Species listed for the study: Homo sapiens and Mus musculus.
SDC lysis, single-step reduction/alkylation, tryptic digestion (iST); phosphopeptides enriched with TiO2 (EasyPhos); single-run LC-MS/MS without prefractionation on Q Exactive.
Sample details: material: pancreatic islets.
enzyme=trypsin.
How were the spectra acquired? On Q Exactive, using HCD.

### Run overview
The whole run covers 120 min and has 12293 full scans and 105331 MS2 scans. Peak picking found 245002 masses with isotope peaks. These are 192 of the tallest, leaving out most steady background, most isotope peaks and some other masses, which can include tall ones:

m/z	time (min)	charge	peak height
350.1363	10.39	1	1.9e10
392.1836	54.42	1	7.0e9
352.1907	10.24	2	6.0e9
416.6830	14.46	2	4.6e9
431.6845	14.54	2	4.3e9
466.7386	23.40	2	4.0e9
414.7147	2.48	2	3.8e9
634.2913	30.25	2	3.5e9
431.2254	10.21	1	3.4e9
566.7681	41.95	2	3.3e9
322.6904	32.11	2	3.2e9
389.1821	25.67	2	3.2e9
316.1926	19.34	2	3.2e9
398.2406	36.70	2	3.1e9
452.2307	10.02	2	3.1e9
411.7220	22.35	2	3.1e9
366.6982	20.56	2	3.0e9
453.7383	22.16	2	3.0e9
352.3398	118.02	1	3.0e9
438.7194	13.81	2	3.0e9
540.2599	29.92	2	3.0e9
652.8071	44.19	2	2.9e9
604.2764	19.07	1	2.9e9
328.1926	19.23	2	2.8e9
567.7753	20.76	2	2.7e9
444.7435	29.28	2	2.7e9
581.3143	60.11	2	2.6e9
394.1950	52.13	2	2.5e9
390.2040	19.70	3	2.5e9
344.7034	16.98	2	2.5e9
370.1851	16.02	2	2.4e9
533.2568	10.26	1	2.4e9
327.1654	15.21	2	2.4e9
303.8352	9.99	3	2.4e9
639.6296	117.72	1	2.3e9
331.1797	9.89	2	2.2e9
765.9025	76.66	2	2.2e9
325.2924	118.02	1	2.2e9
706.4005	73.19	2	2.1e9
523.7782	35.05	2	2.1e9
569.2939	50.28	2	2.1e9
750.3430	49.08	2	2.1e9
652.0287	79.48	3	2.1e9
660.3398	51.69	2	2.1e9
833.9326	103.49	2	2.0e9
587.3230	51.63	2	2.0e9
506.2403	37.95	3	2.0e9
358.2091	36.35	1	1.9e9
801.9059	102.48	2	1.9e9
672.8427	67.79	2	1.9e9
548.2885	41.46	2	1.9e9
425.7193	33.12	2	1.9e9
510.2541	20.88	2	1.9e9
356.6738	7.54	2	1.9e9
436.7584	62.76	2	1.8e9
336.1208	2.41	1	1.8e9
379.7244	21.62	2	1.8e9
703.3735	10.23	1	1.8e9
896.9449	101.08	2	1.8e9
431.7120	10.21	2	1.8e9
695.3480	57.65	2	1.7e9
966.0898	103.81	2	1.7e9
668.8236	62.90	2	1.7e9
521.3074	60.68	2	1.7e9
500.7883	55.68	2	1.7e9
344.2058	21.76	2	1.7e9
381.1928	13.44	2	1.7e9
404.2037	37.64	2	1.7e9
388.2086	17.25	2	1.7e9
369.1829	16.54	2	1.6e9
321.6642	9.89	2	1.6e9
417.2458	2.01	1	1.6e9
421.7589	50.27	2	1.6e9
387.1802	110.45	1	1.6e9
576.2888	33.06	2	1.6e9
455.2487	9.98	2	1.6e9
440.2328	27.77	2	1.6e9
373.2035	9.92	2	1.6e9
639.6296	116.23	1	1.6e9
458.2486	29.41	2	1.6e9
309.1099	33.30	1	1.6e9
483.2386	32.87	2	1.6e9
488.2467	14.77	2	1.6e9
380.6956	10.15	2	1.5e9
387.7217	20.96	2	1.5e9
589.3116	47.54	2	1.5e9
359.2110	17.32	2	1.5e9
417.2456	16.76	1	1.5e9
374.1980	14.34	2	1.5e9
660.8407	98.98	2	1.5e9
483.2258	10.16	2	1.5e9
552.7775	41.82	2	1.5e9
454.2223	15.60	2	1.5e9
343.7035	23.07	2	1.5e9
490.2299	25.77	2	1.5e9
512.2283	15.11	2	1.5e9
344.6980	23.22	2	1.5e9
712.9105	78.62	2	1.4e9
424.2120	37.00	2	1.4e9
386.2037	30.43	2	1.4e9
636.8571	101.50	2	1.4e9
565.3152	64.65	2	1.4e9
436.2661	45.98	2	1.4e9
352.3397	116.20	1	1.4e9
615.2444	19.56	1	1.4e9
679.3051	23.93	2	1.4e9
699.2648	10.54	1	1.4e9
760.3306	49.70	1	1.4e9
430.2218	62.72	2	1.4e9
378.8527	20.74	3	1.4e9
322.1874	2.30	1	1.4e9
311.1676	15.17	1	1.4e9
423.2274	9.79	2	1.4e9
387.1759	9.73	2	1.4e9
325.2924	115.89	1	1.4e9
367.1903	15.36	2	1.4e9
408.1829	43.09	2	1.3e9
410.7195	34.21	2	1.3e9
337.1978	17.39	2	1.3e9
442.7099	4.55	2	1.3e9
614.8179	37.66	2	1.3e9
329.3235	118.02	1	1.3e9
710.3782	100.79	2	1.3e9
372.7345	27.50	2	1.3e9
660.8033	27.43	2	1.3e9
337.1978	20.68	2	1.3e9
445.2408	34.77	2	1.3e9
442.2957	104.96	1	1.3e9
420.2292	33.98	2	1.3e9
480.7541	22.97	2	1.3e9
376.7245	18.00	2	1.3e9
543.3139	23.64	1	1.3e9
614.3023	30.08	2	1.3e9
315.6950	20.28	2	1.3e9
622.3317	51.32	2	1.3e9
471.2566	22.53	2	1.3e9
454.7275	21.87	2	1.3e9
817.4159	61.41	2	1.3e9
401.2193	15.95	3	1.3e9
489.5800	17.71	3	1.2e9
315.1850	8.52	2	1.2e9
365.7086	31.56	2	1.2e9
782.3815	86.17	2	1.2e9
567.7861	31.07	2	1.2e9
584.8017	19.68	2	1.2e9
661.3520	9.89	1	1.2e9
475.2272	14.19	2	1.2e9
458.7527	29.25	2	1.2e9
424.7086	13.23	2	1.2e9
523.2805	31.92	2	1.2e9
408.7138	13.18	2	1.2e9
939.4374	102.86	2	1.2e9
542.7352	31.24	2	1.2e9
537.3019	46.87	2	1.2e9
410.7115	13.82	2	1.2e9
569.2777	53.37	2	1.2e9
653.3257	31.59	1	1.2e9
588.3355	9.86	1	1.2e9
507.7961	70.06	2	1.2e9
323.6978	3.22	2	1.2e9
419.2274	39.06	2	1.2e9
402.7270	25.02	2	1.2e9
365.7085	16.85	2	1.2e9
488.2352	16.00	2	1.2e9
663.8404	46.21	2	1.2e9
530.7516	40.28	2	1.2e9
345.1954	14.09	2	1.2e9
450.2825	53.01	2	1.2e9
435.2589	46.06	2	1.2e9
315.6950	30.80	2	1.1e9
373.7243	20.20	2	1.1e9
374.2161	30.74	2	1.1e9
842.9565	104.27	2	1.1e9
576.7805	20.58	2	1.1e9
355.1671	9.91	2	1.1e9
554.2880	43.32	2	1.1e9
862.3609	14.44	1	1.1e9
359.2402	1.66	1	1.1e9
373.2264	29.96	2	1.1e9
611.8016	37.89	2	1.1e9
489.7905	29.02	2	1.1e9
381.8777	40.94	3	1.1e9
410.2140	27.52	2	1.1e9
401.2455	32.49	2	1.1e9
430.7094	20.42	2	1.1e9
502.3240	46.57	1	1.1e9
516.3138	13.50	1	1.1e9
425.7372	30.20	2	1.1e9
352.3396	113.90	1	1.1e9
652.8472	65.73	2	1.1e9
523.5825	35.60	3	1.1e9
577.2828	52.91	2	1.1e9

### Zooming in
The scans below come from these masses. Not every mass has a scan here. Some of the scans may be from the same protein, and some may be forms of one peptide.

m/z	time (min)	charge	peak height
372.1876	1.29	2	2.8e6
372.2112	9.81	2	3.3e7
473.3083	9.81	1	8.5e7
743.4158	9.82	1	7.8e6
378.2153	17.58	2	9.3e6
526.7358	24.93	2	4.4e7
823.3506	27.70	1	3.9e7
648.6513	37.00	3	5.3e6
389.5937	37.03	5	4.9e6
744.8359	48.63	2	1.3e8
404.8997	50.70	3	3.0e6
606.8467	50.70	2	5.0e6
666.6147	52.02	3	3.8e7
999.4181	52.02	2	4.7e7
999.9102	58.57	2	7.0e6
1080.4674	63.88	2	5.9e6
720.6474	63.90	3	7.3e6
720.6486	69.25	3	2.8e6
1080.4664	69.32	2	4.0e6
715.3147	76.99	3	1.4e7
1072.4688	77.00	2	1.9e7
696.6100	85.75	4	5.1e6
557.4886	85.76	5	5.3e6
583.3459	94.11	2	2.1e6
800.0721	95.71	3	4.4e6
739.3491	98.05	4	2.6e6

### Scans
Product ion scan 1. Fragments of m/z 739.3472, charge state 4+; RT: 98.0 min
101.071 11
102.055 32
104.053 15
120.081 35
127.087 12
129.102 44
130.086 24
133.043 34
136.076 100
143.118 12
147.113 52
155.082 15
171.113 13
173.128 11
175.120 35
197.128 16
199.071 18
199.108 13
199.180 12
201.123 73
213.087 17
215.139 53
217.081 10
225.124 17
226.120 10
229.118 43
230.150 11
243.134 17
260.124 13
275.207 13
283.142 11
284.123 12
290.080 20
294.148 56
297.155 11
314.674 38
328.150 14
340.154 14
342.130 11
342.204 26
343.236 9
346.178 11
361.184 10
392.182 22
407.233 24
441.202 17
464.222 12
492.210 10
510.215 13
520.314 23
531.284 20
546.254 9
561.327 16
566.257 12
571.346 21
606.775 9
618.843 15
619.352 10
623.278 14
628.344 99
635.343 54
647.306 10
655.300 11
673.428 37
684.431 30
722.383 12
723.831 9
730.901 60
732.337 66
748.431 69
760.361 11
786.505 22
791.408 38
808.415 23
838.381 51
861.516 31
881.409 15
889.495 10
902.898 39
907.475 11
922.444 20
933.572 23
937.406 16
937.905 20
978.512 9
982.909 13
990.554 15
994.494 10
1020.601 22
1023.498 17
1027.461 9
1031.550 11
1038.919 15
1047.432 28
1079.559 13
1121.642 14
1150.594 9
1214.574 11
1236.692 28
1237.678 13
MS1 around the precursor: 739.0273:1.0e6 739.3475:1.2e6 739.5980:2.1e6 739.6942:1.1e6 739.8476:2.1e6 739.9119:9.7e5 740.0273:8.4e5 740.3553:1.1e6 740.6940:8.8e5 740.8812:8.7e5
Assignments: 147.113 = y1, 294.148 = y2, 407.233 = y3, 520.314 = y4, 635.343 = y5, 748.431 = y6, 861.516 = y7, 990.554 = y8, 1150.594 = y9, 155.082 = b2, 284.123 = b3, 566.257 = b6, 623.278 = b7, 1027.461 = b11, 606.775 = b13(2+), 655.300 = b14(2+), 732.337 = b16(2+), 838.381 = b18(2+), 902.898 = b19(2+), 982.909 = b20(2+), 1047.432 = b21(2+), 129.102 = y1-H2O, 130.086 = y1-NH3, 230.150 = y2-CH4SO, 343.236 = y3-CH4SO, 571.346 = y5-CH4SO, 684.431 = y6-CH4SO, 723.831 = b16-NH3(2+), 1038.919 = b21-NH3(2+), 127.087 = a2, 283.142 = internal GPQ, 342.130 = internal PDE, 342.204 = internal ILD, 101.071 = Q immonium, 102.055 = E immonium, 104.053 = M immonium, 133.043 = C(cam) immonium
Match: GPEGPQGPP[+15.9949]GHQGPPGPDEC[+57.0215]EILDIIM[+15.9949]K 70%

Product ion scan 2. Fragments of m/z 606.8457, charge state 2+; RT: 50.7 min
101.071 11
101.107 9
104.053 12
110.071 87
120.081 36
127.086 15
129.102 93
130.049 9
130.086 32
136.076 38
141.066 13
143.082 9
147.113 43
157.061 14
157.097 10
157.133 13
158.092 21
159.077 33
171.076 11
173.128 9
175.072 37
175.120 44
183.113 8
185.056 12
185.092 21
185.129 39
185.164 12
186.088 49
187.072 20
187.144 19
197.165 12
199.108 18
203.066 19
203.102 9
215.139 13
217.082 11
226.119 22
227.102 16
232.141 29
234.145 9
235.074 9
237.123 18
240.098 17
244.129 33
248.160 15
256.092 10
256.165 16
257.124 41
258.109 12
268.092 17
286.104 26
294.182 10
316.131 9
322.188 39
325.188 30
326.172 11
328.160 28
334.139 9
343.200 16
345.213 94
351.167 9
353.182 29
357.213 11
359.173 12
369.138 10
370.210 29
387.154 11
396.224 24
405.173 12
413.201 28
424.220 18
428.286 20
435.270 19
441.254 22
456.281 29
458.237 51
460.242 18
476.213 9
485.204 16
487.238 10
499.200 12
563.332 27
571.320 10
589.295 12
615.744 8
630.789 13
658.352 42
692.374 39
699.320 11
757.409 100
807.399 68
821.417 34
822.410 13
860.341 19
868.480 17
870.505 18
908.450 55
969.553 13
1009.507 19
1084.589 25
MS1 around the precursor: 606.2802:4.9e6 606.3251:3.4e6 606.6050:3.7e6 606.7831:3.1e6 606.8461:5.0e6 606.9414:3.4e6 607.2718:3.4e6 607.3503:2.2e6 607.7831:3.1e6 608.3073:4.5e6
Assignments: 147.113 = y1, 248.160 = y2, 345.213 = y3, 460.242 = y4, 757.409 = y7, 969.553 = y9, 1084.589 = y10, 244.129 = b2, 343.200 = b3, 456.281 = b4, 868.480 = b8, 129.102 = y1-H2O, 130.086 = y1-NH3, 226.119 = b2-H2O, 227.102 = b2-NH3, 325.188 = b3-H2O, 326.172 = b3-NH3, 101.107 = a1, 428.286 = a4, 413.201 = internal PTVD
Match: KDVLPTVDPTK 99%
Looks chimeric with: DSTTDEQLFR, charge 2, m/z 606.28; its peaks: 175.120 = y1, 203.066 = b2, 322.188 = y2, 435.270 = y3, 563.332 = y4, 692.374 = y5, 807.399 = y6, 908.450 = y7

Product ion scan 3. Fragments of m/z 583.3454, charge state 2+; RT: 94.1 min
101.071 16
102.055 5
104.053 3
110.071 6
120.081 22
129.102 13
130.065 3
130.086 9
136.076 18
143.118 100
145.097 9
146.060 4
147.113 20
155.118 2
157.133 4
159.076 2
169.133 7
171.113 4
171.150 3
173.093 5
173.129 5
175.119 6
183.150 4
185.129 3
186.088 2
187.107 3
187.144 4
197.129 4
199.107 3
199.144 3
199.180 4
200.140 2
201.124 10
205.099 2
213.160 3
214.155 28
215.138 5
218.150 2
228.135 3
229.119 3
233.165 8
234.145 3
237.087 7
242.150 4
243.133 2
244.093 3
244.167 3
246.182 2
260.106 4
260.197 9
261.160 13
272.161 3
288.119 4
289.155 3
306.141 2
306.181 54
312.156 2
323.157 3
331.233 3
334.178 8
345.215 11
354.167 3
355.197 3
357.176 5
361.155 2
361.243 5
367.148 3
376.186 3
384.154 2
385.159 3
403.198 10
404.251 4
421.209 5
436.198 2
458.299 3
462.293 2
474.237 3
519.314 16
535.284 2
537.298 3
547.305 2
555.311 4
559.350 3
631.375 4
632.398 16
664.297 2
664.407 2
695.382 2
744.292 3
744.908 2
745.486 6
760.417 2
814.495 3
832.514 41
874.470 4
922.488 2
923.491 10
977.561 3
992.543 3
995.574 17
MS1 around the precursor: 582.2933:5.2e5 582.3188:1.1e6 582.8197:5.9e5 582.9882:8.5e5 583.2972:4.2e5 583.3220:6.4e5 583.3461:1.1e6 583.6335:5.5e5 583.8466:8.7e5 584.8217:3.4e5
Assignments: 147.113 = y1, 260.197 = y2, 361.243 = y3, 462.293 = y4, 519.314 = y5, 632.398 = y6, 745.486 = y7, 832.514 = y8, 995.574 = y9, 171.113 = b1, 334.178 = b2, 421.209 = b3, 129.102 = y1-H2O, 130.086 = y1-NH3, 977.561 = y9-H2O, 403.198 = b3-H2O, 143.118 = a1, 306.181 = a2, 159.076 = internal GT, 173.129 = internal SI-CO, 187.144 = internal TL-CO, 197.129 = internal TL-H2O, 201.124 = internal SI, 215.138 = internal TL, 272.161 = internal LGT, 136.076 = Y immonium
Match: [+57.0215]-LYSILGTTLK 80%

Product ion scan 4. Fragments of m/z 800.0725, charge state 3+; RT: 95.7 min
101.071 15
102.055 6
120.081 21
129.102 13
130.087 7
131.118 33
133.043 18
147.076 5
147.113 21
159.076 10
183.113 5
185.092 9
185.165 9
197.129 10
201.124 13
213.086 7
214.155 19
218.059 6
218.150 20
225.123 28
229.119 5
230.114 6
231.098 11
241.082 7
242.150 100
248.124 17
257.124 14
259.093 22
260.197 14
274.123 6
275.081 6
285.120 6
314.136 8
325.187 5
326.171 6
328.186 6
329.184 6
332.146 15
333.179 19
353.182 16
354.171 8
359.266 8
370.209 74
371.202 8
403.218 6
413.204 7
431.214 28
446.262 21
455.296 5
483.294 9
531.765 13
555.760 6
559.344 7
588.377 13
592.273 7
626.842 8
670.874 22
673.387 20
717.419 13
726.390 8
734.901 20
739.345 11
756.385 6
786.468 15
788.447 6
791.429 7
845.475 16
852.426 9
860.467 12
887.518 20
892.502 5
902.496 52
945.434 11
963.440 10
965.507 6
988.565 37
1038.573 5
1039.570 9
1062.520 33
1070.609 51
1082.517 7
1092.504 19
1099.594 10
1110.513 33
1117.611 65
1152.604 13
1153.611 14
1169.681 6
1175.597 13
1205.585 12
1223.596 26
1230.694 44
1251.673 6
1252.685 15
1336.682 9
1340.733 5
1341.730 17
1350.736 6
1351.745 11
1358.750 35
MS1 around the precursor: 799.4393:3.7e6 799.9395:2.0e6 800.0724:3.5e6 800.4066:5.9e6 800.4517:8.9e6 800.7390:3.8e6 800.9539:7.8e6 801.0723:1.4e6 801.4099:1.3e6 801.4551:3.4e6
Assignments: 147.113 = y1, 260.197 = y2, 359.266 = y3, 588.377 = y5, 717.419 = y6, 788.447 = y7, 845.475 = y8, 902.496 = y9, 1062.520 = y10, 531.765 = y10(2+), 259.093 = b2, 353.182 = b6(2+), 963.440 = b8, 1110.513 = b9, 555.760 = b9(2+), 1223.596 = b10, 1336.682 = b11, 129.102 = y1-H2O, 130.087 = y1-NH3, 241.082 = b2-H2O, 354.171 = b3-H2O, 945.434 = b8-H2O, 1092.504 = b9-H2O, 1205.585 = b10-H2O, 102.055 = a1, 231.098 = a2, 1082.517 = a9, 275.081 = internal C[+57.0215]GG, 329.184 = internal TQV, 592.273 = internal PVHEE, 739.345 = internal PVHEEF, 101.071 = Q immonium, 120.081 = F immonium, 133.043 = C(cam) immonium
Match: EEIPVHEEFILC[+57.0215]GGAETQVLK 99%

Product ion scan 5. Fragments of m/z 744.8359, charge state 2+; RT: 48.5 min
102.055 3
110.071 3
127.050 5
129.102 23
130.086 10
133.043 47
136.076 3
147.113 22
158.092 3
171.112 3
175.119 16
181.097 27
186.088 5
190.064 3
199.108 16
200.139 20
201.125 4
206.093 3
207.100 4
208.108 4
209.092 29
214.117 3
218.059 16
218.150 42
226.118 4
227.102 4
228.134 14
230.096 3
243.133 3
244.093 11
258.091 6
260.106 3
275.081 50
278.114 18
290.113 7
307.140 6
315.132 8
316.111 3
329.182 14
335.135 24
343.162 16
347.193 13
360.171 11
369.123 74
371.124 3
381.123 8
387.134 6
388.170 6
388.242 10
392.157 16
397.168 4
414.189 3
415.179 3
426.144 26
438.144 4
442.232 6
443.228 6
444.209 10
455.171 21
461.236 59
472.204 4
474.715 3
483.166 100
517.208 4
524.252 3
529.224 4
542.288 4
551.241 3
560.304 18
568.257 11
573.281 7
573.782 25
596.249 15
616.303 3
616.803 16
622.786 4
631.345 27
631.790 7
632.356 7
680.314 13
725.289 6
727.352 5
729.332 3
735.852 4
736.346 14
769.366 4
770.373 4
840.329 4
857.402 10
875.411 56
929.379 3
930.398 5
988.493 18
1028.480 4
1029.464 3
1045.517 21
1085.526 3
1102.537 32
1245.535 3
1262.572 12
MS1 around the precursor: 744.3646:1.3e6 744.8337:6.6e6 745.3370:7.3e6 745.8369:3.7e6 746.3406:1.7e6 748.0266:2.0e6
Assignments: 147.113 = y1, 218.150 = y2, 347.193 = y3, 461.236 = y4, 560.304 = y5, 631.345 = y6, 875.411 = y8, 988.493 = y9, 1045.517 = y10, 1102.537 = y11, 1262.572 = y12, 631.790 = y12(2+), 680.314 = y13(2+), 227.102 = b2, 387.134 = b3, 129.102 = y1-H2O, 130.086 = y1-NH3, 200.139 = y2-H2O, 201.125 = y2-NH3, 329.182 = y3-H2O, 443.228 = y4-H2O, 444.209 = y4-NH3, 542.288 = y5-H2O, 857.402 = y8-H2O, 1245.535 = y12-NH3, 622.786 = y12-H2O(2+), 209.092 = b2-H2O, 369.123 = b3-H2O, 426.144 = b4-H2O, 483.166 = b5-H2O, 596.249 = b6-H2O, 725.289 = b7-H2O, 102.055 = a1, 199.108 = a2, 171.112 = internal GL, 190.064 = internal C[+57.0215]G-CO, 214.117 = internal VN, 218.059 = internal C[+57.0215]G, 228.134 = internal GGL, 230.096 = internal PC[+57.0215]-CO, 243.133 = internal LE, 244.093 = internal NE, 258.091 = internal PC[+57.0215], 275.081 = internal C[+57.0215]GG, 315.132 = internal NEA, 343.162 = internal VNE, 415.179 = internal GLED, 133.043 = C(cam) immonium
Match: EPC[+57.0215]GGLEDAVNEAK 99%

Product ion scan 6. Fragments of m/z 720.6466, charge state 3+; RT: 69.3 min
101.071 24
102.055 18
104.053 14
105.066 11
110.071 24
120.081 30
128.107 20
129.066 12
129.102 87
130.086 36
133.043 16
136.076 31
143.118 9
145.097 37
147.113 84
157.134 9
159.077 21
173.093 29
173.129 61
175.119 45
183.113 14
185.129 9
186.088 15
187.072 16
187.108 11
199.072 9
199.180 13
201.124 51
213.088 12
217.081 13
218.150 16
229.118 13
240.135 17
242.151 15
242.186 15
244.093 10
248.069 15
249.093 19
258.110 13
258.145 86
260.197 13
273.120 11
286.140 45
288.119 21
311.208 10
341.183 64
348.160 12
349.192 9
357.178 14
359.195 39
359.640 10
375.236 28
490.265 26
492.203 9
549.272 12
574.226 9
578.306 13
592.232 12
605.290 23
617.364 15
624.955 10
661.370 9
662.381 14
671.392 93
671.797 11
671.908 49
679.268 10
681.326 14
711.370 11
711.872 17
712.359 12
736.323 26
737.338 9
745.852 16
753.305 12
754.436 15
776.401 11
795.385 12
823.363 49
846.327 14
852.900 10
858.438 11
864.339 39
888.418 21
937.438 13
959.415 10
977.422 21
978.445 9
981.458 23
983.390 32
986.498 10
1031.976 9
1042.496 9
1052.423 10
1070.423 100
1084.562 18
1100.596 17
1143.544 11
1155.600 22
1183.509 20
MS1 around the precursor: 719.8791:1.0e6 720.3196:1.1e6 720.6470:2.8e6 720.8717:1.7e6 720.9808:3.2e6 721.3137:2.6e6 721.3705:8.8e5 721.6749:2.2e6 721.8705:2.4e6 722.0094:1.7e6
Assignments: 175.119 = y1, 375.236 = y3, 490.265 = y4, 605.290 = y5, 736.323 = y6, 823.363 = y7, 983.390 = y8, 492.203 = y8(2+), 1070.423 = y9, 1183.509 = y10, 249.093 = b2, 348.160 = b3, 592.232 = b5, 679.268 = b6, 864.339 = b8, 977.422 = b9, 1052.423 = y9-H2O, 574.226 = b5-H2O, 846.327 = b8-H2O, 959.415 = b9-H2O, 273.120 = internal SGQ, 101.071 = Q immonium, 102.055 = E immonium, 104.053 = M immonium, 133.043 = C(cam) immonium
Match: M[+15.9949]TVDESGQLISC[+57.0215]SMDDTVR 99%

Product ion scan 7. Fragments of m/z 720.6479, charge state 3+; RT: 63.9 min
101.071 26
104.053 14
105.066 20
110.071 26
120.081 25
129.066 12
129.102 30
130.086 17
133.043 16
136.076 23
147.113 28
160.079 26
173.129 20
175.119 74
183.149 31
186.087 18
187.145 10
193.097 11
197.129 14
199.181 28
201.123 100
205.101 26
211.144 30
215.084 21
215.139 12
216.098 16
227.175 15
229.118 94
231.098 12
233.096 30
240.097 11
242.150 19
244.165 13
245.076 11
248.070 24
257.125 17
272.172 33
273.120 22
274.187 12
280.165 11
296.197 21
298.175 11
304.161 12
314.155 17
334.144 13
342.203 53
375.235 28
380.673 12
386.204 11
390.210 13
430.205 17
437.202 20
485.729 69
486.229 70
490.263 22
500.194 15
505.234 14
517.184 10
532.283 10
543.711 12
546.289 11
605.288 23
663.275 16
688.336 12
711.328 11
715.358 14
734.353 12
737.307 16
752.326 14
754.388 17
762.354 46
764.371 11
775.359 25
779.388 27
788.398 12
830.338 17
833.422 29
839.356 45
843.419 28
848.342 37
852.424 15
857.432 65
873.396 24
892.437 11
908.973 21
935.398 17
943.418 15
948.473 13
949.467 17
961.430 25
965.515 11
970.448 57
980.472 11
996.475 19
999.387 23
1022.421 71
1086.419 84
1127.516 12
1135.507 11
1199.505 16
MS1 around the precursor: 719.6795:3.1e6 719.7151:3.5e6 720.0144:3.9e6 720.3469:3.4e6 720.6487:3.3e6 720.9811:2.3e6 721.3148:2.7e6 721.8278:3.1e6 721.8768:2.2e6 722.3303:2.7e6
Same precursor as scan 6, but 5 min earlier. A modification may sit on another residue here, which would move the fragments between the two sites. Recurring here: that scan's y1, y3, y4 and y5.
Assignments: 175.119 = y1, 274.187 = y2, 375.235 = y3, 490.263 = y4, 605.288 = y5, 752.326 = y6, 839.356 = y7, 999.387 = y8, 500.194 = y8(2+), 1086.419 = y9, 543.711 = y9(2+), 1199.505 = y10, 233.096 = b2, 848.342 = b8, 961.430 = b9, 775.359 = y7-CH4SO, 1022.421 = y9-CH4SO, 1135.507 = y10-CH4SO, 215.084 = b2-H2O, 314.155 = b3-H2O, 830.338 = b8-H2O, 943.418 = b9-H2O, 205.101 = a2, 273.120 = internal SGQ, 386.204 = internal SGQL, 101.071 = Q immonium, 104.053 = M immonium, 133.043 = C(cam) immonium
Match: MTVDESGQLISC[+57.0215]SM[+15.9949]DDTVR 99%

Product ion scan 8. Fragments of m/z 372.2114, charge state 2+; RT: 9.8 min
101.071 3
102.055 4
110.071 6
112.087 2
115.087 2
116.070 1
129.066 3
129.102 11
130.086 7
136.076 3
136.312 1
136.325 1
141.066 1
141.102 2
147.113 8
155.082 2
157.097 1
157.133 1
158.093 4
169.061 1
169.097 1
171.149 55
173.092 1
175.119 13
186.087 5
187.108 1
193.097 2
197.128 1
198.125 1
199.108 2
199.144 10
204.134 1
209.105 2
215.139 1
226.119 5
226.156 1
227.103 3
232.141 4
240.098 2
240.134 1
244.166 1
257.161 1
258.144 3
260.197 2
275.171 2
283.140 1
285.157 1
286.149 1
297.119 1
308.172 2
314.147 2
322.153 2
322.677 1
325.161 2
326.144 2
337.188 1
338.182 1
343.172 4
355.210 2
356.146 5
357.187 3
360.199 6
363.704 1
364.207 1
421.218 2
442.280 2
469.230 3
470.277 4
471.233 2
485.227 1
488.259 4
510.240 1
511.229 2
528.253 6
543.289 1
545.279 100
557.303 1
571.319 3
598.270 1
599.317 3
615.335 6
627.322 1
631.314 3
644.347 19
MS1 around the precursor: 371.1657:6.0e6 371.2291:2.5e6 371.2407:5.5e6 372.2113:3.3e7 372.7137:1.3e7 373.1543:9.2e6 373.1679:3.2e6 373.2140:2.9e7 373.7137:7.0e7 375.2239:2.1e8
Assignments: 175.119 = y1, 232.141 = y2, 360.199 = y3, 488.259 = y4, 545.279 = y5, 644.347 = y6, 322.677 = y6(2+), 199.144 = b2, 158.093 = y1-NH3, 343.172 = y3-NH3, 471.233 = y4-NH3, 528.253 = y5-NH3, 627.322 = y6-NH3, 171.149 = a2, 129.102 = internal VG-CO, 157.097 = internal VG, 186.087 = internal GQ, 285.157 = internal VGQ, 314.147 = internal GQQ, 101.071 = Q immonium, 112.087 = R-NH3 immonium
Match: VVGQQGR 99%

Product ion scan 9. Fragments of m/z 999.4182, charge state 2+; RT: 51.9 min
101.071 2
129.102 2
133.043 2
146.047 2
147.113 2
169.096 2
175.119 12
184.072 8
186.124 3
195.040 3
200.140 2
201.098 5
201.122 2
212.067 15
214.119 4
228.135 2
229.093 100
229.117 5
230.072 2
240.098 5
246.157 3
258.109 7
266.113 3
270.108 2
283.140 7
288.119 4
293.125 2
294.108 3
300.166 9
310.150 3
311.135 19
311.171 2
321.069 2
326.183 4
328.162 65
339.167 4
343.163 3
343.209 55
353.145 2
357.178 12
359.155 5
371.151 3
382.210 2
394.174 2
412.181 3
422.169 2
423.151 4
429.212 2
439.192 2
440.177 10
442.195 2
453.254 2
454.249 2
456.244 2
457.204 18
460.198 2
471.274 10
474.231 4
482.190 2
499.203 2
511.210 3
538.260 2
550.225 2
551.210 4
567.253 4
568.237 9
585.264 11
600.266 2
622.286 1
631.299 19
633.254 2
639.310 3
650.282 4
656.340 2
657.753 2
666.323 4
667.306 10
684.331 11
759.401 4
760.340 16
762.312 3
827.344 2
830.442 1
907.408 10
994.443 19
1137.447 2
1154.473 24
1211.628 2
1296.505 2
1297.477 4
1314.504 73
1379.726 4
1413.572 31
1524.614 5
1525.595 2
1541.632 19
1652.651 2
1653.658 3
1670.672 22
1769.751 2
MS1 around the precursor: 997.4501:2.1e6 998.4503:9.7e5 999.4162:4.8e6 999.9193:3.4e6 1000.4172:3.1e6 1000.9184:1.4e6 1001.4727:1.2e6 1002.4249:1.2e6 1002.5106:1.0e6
Assignments: 175.119 = y1, 246.157 = y2, 343.209 = y3, 631.299 = y5, 760.340 = y6, 907.408 = y7, 994.443 = y8, 1154.473 = y9, 1314.504 = y10, 657.753 = y10(2+), 1413.572 = y11, 1541.632 = y12, 1670.672 = y13, 1769.751 = y14, 229.093 = b2, 328.162 = b3, 457.204 = b4, 585.264 = b5, 684.331 = b6, 326.183 = y3-NH3, 453.254 = y4-H2O, 1137.447 = y9-NH3, 1296.505 = y10-H2O, 1297.477 = y10-NH3, 1524.614 = y12-NH3, 762.312 = y12-H2O(2+), 1652.651 = y13-H2O, 1653.658 = y13-NH3, 212.067 = b2-NH3, 310.150 = b3-H2O, 311.135 = b3-NH3, 439.192 = b4-H2O, 440.177 = b4-NH3, 567.253 = b5-H2O, 568.237 = b5-NH3, 666.323 = b6-H2O, 667.306 = b6-NH3, 827.344 = b7-NH3, 201.098 = a2, 300.166 = a3, 429.212 = a4, 656.340 = a6, 169.096 = internal PA, 186.124 = internal NV-CO, 200.140 = internal QV-CO, 201.122 = internal VE-CO, 214.119 = internal NV, 228.135 = internal QV, 229.117 = internal VE, 240.098 = internal EQ-H2O, 258.109 = internal EQ, 321.069 = internal C[+57.0215]C[+57.0215], 339.167 = internal VEQ-H2O, 343.163 = internal NVE, 357.178 = internal VEQ, 456.244 = internal VEQV, 101.071 = Q immonium, 133.043 = C(cam) immonium
Match: NNVEQVC[+57.0215]C[+57.0215]SFEC[+57.0215]QPAR 99%

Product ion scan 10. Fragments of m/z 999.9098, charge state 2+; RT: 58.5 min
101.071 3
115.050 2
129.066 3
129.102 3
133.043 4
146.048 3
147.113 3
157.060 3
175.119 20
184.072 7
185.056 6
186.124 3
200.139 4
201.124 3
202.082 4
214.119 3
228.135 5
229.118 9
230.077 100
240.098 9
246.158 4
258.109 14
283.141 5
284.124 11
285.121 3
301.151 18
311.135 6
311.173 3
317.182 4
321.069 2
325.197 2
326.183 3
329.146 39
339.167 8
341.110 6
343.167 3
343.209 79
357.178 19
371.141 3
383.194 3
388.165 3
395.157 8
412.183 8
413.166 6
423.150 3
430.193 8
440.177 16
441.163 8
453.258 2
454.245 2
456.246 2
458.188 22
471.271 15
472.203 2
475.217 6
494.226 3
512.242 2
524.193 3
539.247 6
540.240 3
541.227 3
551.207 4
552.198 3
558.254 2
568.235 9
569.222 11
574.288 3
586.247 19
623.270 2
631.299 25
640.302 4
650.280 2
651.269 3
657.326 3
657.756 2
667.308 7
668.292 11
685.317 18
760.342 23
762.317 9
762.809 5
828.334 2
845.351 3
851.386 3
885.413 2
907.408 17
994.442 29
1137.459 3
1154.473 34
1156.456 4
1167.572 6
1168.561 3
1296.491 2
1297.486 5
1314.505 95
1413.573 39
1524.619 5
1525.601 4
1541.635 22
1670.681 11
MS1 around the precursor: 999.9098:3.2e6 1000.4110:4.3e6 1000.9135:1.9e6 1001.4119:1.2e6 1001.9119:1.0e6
Relative to scan 9, the neutral mass is about 0.98 Da heavier. The peaks in common include scan 9's y7, y8, y9, y10, y10(2+), y11, y12 and y13. Moved by the same mass: scan 9's b2 to 230.077, b3 to 329.146, b4 to 458.188, b5 to 586.247, b6 to 685.317.
Assignments: 175.119 = y1, 246.158 = y2, 343.209 = y3, 471.271 = y4, 631.299 = y5, 760.342 = y6, 907.408 = y7, 994.442 = y8, 1154.473 = y9, 1314.505 = y10, 657.756 = y10(2+), 1413.573 = y11, 1541.635 = y12, 1670.681 = y13, 230.077 = b2, 329.146 = b3, 458.188 = b4, 586.247 = b5, 685.317 = b6, 845.351 = b7, 325.197 = y3-H2O, 326.183 = y3-NH3, 453.258 = y4-H2O, 454.245 = y4-NH3, 1296.491 = y10-H2O, 1297.486 = y10-NH3, 762.317 = y12-H2O(2+), 762.809 = y12-NH3(2+), 311.135 = b3-H2O, 440.177 = b4-H2O, 441.163 = b4-NH3, 568.235 = b5-H2O, 569.222 = b5-NH3, 667.308 = b6-H2O, 668.292 = b6-NH3, 202.082 = a2, 301.151 = a3, 430.193 = a4, 558.254 = a5, 200.139 = internal QV-CO, 201.124 = internal VE-CO, 228.135 = internal QV, 229.118 = internal VE, 240.098 = internal EQ-H2O, 258.109 = internal EQ, 321.069 = internal C[+57.0215]C[+57.0215], 339.167 = internal VEQ-H2O, 357.178 = internal VEQ, 388.165 = internal QVC[+57.0215], 456.246 = internal VEQV, 472.203 = internal N[+0.9840]VEQ, 101.071 = Q immonium, 133.043 = C(cam) immonium
Match: NN[+0.9840]VEQVC[+57.0215]C[+57.0215]SFEC[+57.0215]QPAR 80%; N[+0.9840]NVEQVC[+57.0215]C[+57.0215]SFEC[+57.0215]QPAR 15%
The fragments leave the site open.

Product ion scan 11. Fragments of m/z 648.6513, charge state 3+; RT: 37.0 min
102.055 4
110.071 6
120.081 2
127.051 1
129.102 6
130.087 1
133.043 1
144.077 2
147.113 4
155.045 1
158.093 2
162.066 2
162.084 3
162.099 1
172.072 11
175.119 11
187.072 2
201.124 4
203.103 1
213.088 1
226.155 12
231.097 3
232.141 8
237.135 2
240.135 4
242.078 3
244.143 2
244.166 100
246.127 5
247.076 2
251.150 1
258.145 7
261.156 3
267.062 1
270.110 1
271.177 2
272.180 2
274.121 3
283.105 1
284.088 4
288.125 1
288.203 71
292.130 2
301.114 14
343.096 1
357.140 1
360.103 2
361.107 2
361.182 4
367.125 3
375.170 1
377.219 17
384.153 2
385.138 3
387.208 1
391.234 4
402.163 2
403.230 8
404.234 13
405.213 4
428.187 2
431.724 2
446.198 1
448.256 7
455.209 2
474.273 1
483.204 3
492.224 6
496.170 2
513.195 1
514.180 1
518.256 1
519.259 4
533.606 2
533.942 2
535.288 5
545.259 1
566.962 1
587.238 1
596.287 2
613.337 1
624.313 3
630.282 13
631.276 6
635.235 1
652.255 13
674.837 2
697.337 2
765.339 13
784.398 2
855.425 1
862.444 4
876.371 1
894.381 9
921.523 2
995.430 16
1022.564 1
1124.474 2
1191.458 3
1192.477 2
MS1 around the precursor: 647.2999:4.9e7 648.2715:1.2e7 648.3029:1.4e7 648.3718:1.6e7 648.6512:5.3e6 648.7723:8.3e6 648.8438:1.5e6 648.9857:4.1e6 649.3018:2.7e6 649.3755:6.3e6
Assignments: 147.113 = y1, 261.156 = y2, 784.398 = y7, 855.425 = y8, 624.313 = y12(2+), 674.837 = y13(2+), 533.606 = y15(3+), 247.076 = b2, 483.204 = b4, 596.287 = b5, 697.337 = b6, 545.259 = b10(2+), 129.102 = y1-H2O, 130.087 = y1-NH3, 455.209 = a4, 102.055 = E immonium, 110.071 = H immonium, 533.942 = y15(3+) 13C
Match: MDVHITPGTHASEHAVNK 90%
Looks chimeric with: NGETELC[+57.0215]MEGR, charge 2, m/z 648.27; its peaks: 172.072 = b2, 175.119 = y1, 232.141 = y2, 301.114 = b3, 361.182 = y3, 402.163 = b4, 492.224 = y4, 652.255 = y5, 765.339 = y6, 894.381 = y7, 995.430 = y8, 1124.474 = y9

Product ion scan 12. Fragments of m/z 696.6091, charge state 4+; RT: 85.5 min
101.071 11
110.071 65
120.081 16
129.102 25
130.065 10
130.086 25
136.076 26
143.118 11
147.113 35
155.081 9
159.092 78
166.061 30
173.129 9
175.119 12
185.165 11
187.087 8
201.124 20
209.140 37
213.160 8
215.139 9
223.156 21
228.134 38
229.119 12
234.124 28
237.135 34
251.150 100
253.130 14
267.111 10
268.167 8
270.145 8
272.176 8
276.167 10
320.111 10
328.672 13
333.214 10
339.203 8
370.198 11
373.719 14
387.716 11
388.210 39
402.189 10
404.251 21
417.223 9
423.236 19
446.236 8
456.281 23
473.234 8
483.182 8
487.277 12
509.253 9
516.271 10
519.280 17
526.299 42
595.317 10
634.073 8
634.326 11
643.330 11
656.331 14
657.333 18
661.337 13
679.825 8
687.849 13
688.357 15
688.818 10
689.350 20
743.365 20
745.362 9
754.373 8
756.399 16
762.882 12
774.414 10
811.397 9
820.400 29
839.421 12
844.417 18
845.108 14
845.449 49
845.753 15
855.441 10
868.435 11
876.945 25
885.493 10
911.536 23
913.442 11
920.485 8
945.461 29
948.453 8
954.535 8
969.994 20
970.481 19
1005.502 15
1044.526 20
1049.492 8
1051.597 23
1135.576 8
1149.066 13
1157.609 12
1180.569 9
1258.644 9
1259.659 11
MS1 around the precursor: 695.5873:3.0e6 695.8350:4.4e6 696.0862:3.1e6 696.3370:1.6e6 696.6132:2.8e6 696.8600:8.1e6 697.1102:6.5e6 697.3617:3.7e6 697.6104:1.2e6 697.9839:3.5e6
Assignments: 147.113 = y1, 333.214 = y3, 404.251 = y4, 519.280 = y5, 656.331 = y6, 328.672 = y6(2+), 743.365 = y7, 844.417 = y8, 945.461 = y9, 473.234 = y9(2+), 1044.526 = y10, 1157.609 = y11, 1258.644 = y12, 762.882 = y14(2+), 820.400 = y15(2+), 876.945 = y16(2+), 969.994 = y17(2+), 1005.502 = y18(2+), 1149.066 = y21(2+), 845.108 = y23(3+), 634.073 = y23(4+), 251.150 = b2, 388.210 = b3, 487.277 = b4, 661.337 = b6, 774.414 = b7, 387.716 = b7(2+), 845.449 = b8, 423.236 = b8(2+), 516.271 = b9(2+), 1259.659 = b11, 509.253 = b13(3+), 129.102 = y1-H2O, 130.086 = y1-NH3, 689.350 = y13-H2O(2+), 811.397 = y15-H2O(2+), 868.435 = y16-NH3(2+), 370.198 = b3-H2O, 643.330 = b6-H2O, 754.373 = b13-H2O(2+), 223.156 = a2, 173.129 = internal SL-CO, 185.165 = internal LV-CO, 201.124 = internal SL, 209.140 = internal HV-CO, 213.160 = internal LV, 215.139 = internal TL, 229.119 = internal LD, 237.135 = internal HV, 267.111 = internal EH, 483.182 = internal DEHT, 110.071 = H immonium, 159.092 = W immonium, 634.326 = y23(4+) 13C
Match: LHHVSSLAWLDEHTLVTTSHDASVK 99%

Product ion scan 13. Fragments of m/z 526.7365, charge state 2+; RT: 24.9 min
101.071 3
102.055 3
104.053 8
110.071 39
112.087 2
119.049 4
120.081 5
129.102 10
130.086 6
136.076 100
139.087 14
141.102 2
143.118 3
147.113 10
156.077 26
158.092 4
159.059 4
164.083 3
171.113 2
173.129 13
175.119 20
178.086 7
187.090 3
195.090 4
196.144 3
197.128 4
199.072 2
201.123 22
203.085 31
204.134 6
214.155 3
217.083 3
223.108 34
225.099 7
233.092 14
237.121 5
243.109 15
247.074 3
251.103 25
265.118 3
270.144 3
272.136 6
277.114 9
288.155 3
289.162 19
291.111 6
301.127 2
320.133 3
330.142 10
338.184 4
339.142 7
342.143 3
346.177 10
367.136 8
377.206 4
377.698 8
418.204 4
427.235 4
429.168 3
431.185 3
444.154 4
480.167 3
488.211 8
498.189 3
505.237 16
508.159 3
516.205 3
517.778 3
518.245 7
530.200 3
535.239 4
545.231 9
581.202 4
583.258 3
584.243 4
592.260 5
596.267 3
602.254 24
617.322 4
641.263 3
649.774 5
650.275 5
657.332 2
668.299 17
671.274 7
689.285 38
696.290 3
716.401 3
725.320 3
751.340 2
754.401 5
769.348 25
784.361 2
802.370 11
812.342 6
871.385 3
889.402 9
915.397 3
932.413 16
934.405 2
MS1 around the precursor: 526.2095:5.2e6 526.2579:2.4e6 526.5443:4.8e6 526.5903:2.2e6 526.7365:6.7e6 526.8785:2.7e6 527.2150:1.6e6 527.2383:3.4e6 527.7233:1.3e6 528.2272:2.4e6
Assignments: 156.077 = y1, 243.109 = y2, 330.142 = y3, 431.185 = y4, 488.211 = y5, 545.231 = y6, 602.254 = y7, 689.285 = y8, 802.370 = y9, 889.402 = y10, 251.103 = b2, 225.099 = y2-H2O, 584.243 = y7-H2O, 671.274 = y8-H2O, 784.361 = y9-H2O, 871.385 = y10-H2O, 233.092 = b2-H2O, 346.177 = b3-H2O, 223.108 = a2, 173.129 = internal SL-CO, 201.123 = internal SL, 270.144 = internal SLS-H2O, 288.155 = internal SLS, 110.071 = H immonium, 136.076 = Y immonium
Match: YSLSGGGTSSH 99%

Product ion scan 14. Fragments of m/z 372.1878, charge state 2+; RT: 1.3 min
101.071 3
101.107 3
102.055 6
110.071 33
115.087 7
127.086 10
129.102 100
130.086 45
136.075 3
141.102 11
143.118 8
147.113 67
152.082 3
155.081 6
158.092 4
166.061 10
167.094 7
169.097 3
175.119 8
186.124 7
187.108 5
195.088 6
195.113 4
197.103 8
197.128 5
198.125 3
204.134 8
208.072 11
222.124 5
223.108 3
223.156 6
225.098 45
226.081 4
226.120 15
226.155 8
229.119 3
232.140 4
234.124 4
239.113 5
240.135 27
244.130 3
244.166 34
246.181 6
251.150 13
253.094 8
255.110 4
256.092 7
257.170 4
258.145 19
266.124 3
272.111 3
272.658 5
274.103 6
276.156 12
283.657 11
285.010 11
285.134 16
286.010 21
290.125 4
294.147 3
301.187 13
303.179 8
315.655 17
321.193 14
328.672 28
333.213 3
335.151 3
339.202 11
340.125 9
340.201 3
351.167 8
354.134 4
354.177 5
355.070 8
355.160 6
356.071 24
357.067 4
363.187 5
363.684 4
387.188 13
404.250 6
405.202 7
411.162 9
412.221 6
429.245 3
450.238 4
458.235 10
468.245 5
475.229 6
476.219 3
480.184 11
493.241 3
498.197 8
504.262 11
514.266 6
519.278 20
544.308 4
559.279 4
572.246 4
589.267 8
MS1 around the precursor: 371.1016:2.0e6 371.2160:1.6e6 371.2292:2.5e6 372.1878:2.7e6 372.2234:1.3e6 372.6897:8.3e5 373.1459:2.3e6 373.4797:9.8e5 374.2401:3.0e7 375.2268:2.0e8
Compared with scan 12, the neutral mass is about 2040.05 Da lighter. Shared peaks include that scan's y1, y3, y4, y5 and y6(2+).
Assignments: 147.113 = y1, 246.181 = y2, 333.213 = y3, 404.250 = y4, 519.278 = y5, 328.672 = y6(2+), 225.098 = b2, 340.125 = b3, 411.162 = b4, 498.197 = b5, 129.102 = y1-H2O, 130.086 = y1-NH3, 480.184 = b5-H2O, 197.103 = a2, 240.135 = internal ASV-H2O, 256.092 = internal DAS-H2O, 258.145 = internal ASV, 274.103 = internal DAS, 101.107 = K immonium, 110.071 = H immonium
Match: SHDASVK 99%

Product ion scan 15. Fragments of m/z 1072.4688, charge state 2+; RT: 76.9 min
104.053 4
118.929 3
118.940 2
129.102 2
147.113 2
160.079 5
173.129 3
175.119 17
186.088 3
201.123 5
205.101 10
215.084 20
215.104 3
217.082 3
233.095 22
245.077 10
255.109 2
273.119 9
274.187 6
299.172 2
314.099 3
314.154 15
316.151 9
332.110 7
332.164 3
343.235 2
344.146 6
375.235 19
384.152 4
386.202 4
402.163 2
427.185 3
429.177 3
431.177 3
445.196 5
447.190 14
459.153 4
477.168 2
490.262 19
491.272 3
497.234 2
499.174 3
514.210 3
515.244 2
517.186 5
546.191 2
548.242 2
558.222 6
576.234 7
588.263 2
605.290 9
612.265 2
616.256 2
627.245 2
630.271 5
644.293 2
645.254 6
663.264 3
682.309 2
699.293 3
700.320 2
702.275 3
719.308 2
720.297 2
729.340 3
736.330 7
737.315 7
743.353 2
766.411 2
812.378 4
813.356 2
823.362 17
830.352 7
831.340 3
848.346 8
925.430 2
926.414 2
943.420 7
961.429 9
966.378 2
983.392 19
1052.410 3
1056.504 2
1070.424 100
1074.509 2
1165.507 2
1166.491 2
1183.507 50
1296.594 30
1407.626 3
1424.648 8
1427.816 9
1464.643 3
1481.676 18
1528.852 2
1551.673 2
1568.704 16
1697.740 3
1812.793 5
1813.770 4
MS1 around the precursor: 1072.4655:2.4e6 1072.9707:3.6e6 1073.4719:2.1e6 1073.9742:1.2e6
Compared with scan 6, this peptide measures about 15.99 Da lighter. Recurring here: that scan's y3, y4, y5, y6, y7, y8, y9 and y10. Moved by the same mass: scan 6's b2 to 233.095, b3 to 332.164, b5 to 576.234, b6 to 663.264, b8 to 848.346.
Assignments: 175.119 = y1, 274.187 = y2, 375.235 = y3, 490.262 = y4, 605.290 = y5, 736.330 = y6, 823.362 = y7, 983.392 = y8, 1070.424 = y9, 1183.507 = y10, 1296.594 = y11, 1424.648 = y12, 1481.676 = y13, 1568.704 = y14, 1697.740 = y15, 233.095 = b2, 332.164 = b3, 447.190 = b4, 576.234 = b5, 663.264 = b6, 848.346 = b8, 961.429 = b9, 1074.509 = b10, 588.263 = y5-NH3, 719.308 = y6-NH3, 1052.410 = y9-H2O, 1165.507 = y10-H2O, 1166.491 = y10-NH3, 1407.626 = y12-NH3, 1464.643 = y13-NH3, 1551.673 = y14-NH3, 215.084 = b2-H2O, 314.154 = b3-H2O, 429.177 = b4-H2O, 558.222 = b5-H2O, 645.254 = b6-H2O, 702.275 = b7-H2O, 943.420 = b9-H2O, 1056.504 = b10-H2O, 205.101 = a2, 548.242 = a5, 173.129 = internal TV-CO, 186.088 = internal GQ, 201.123 = internal TV, 215.104 = internal VD, 217.082 = internal ES, 245.077 = internal DE, 255.109 = internal SGQ-H2O, 273.119 = internal SGQ, 299.172 = internal GQL, 314.099 = internal DES-H2O, 316.151 = internal TVD, 332.110 = internal DES, 344.146 = internal VDE, 386.202 = internal SGQL, 402.163 = internal ESGQ, 431.177 = internal VDES, 445.196 = internal TVDE, 104.053 = M immonium
Match: MTVDESGQLISC[+57.0215]SMDDTVR 99%

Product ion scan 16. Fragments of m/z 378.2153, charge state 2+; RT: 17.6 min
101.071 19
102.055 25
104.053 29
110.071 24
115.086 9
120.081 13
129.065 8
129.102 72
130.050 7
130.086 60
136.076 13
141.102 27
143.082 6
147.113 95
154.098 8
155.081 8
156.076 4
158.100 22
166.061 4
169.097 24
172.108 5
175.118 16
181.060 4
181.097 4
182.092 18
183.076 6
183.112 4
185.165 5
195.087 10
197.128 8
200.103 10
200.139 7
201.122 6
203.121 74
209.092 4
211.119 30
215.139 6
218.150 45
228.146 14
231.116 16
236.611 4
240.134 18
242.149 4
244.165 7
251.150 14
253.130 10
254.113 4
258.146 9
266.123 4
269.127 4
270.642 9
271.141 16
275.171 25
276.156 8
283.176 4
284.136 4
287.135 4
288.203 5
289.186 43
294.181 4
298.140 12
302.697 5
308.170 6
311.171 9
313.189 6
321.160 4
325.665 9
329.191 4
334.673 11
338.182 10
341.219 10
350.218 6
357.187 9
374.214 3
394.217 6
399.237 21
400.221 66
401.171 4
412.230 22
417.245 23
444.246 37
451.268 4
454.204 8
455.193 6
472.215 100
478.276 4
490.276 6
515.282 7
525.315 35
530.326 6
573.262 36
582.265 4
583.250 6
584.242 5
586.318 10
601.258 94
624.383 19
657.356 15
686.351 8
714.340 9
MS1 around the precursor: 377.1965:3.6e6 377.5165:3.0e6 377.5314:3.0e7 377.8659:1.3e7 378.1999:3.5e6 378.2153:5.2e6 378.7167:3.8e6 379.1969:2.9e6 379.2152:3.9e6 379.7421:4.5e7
Assignments: 147.113 = y1, 218.150 = y2, 275.171 = y3, 412.230 = y4, 525.315 = y5, 624.383 = y6, 231.116 = b2, 129.102 = y1-H2O, 130.086 = y1-NH3, 200.139 = y2-H2O, 201.122 = y2-NH3, 258.146 = y3-NH3, 394.217 = y4-H2O, 203.121 = a2, 266.123 = internal HGA, 308.170 = internal LHG, 350.218 = internal VLH, 104.053 = M immonium, 110.071 = H immonium
Match: MVLHGAK 99%

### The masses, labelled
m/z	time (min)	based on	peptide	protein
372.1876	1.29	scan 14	SHDASVK	WDR1
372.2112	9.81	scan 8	VVGQQGR	TPP1
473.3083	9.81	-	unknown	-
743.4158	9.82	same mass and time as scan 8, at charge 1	VVGQQGR	TPP1
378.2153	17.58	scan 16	MVLHGAK	EMC8
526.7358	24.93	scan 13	YSLSGGGTSSH	STK24
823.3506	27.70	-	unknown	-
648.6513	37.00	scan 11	MDVHITPGTHASEHAVNK	CIAO2B
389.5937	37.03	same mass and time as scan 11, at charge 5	MDVHITPGTHASEHAVNK	CIAO2B
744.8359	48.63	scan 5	EPC[+57.0215]GGLEDAVNEAK	COL6A1
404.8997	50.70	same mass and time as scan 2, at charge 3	KDVLPTVDPTK	FAM177A1
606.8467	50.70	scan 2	KDVLPTVDPTK	FAM177A1
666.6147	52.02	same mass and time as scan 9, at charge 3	NNVEQVC[+57.0215]C[+57.0215]SFEC[+57.0215]QPAR	COL6A1
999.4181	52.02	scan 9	NNVEQVC[+57.0215]C[+57.0215]SFEC[+57.0215]QPAR	COL6A1
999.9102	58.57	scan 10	NN[+0.9840]VEQVC[+57.0215]C[+57.0215]SFEC[+57.0215]QPAR (site uncertain)	COL6A1
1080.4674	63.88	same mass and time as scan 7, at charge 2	MTVDESGQLISC[+57.0215]SM[+15.9949]DDTVR	WDR1
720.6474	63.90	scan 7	MTVDESGQLISC[+57.0215]SM[+15.9949]DDTVR	WDR1
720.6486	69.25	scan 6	M[+15.9949]TVDESGQLISC[+57.0215]SMDDTVR	WDR1
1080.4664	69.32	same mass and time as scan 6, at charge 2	M[+15.9949]TVDESGQLISC[+57.0215]SMDDTVR	WDR1
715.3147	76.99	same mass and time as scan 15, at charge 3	MTVDESGQLISC[+57.0215]SMDDTVR	WDR1
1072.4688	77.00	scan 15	MTVDESGQLISC[+57.0215]SMDDTVR	WDR1
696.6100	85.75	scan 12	LHHVSSLAWLDEHTLVTTSHDASVK	WDR1
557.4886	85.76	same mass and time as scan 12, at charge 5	LHHVSSLAWLDEHTLVTTSHDASVK	WDR1
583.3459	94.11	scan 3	[+57.0215]-LYSILGTTLK (uncertain)	WDR1, if the peptide is right
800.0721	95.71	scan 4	EEIPVHEEFILC[+57.0215]GGAETQVLK	LDAH
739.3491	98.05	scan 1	GPEGPQGPP[+15.9949]GHQGPPGPDEC[+57.0215]EILDIIM[+15.9949]K (uncertain)	COL6A1, if the peptide is right

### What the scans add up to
- Scans 5, 9 and 10: 2 peptides of Collagen alpha-1(VI) chain (COL6A1, P12109). These scans cover residues 167-180 and 241-256 of its 1028 residues. Scan 1 may belong here too.
- Scans 6, 7, 12, 14 and 15: 3 peptides of WD repeat-containing protein 1 (WDR1, O75083). These scans cover residues 371-389 and 576-600 of its 606 residues. Scan 3 may belong here too.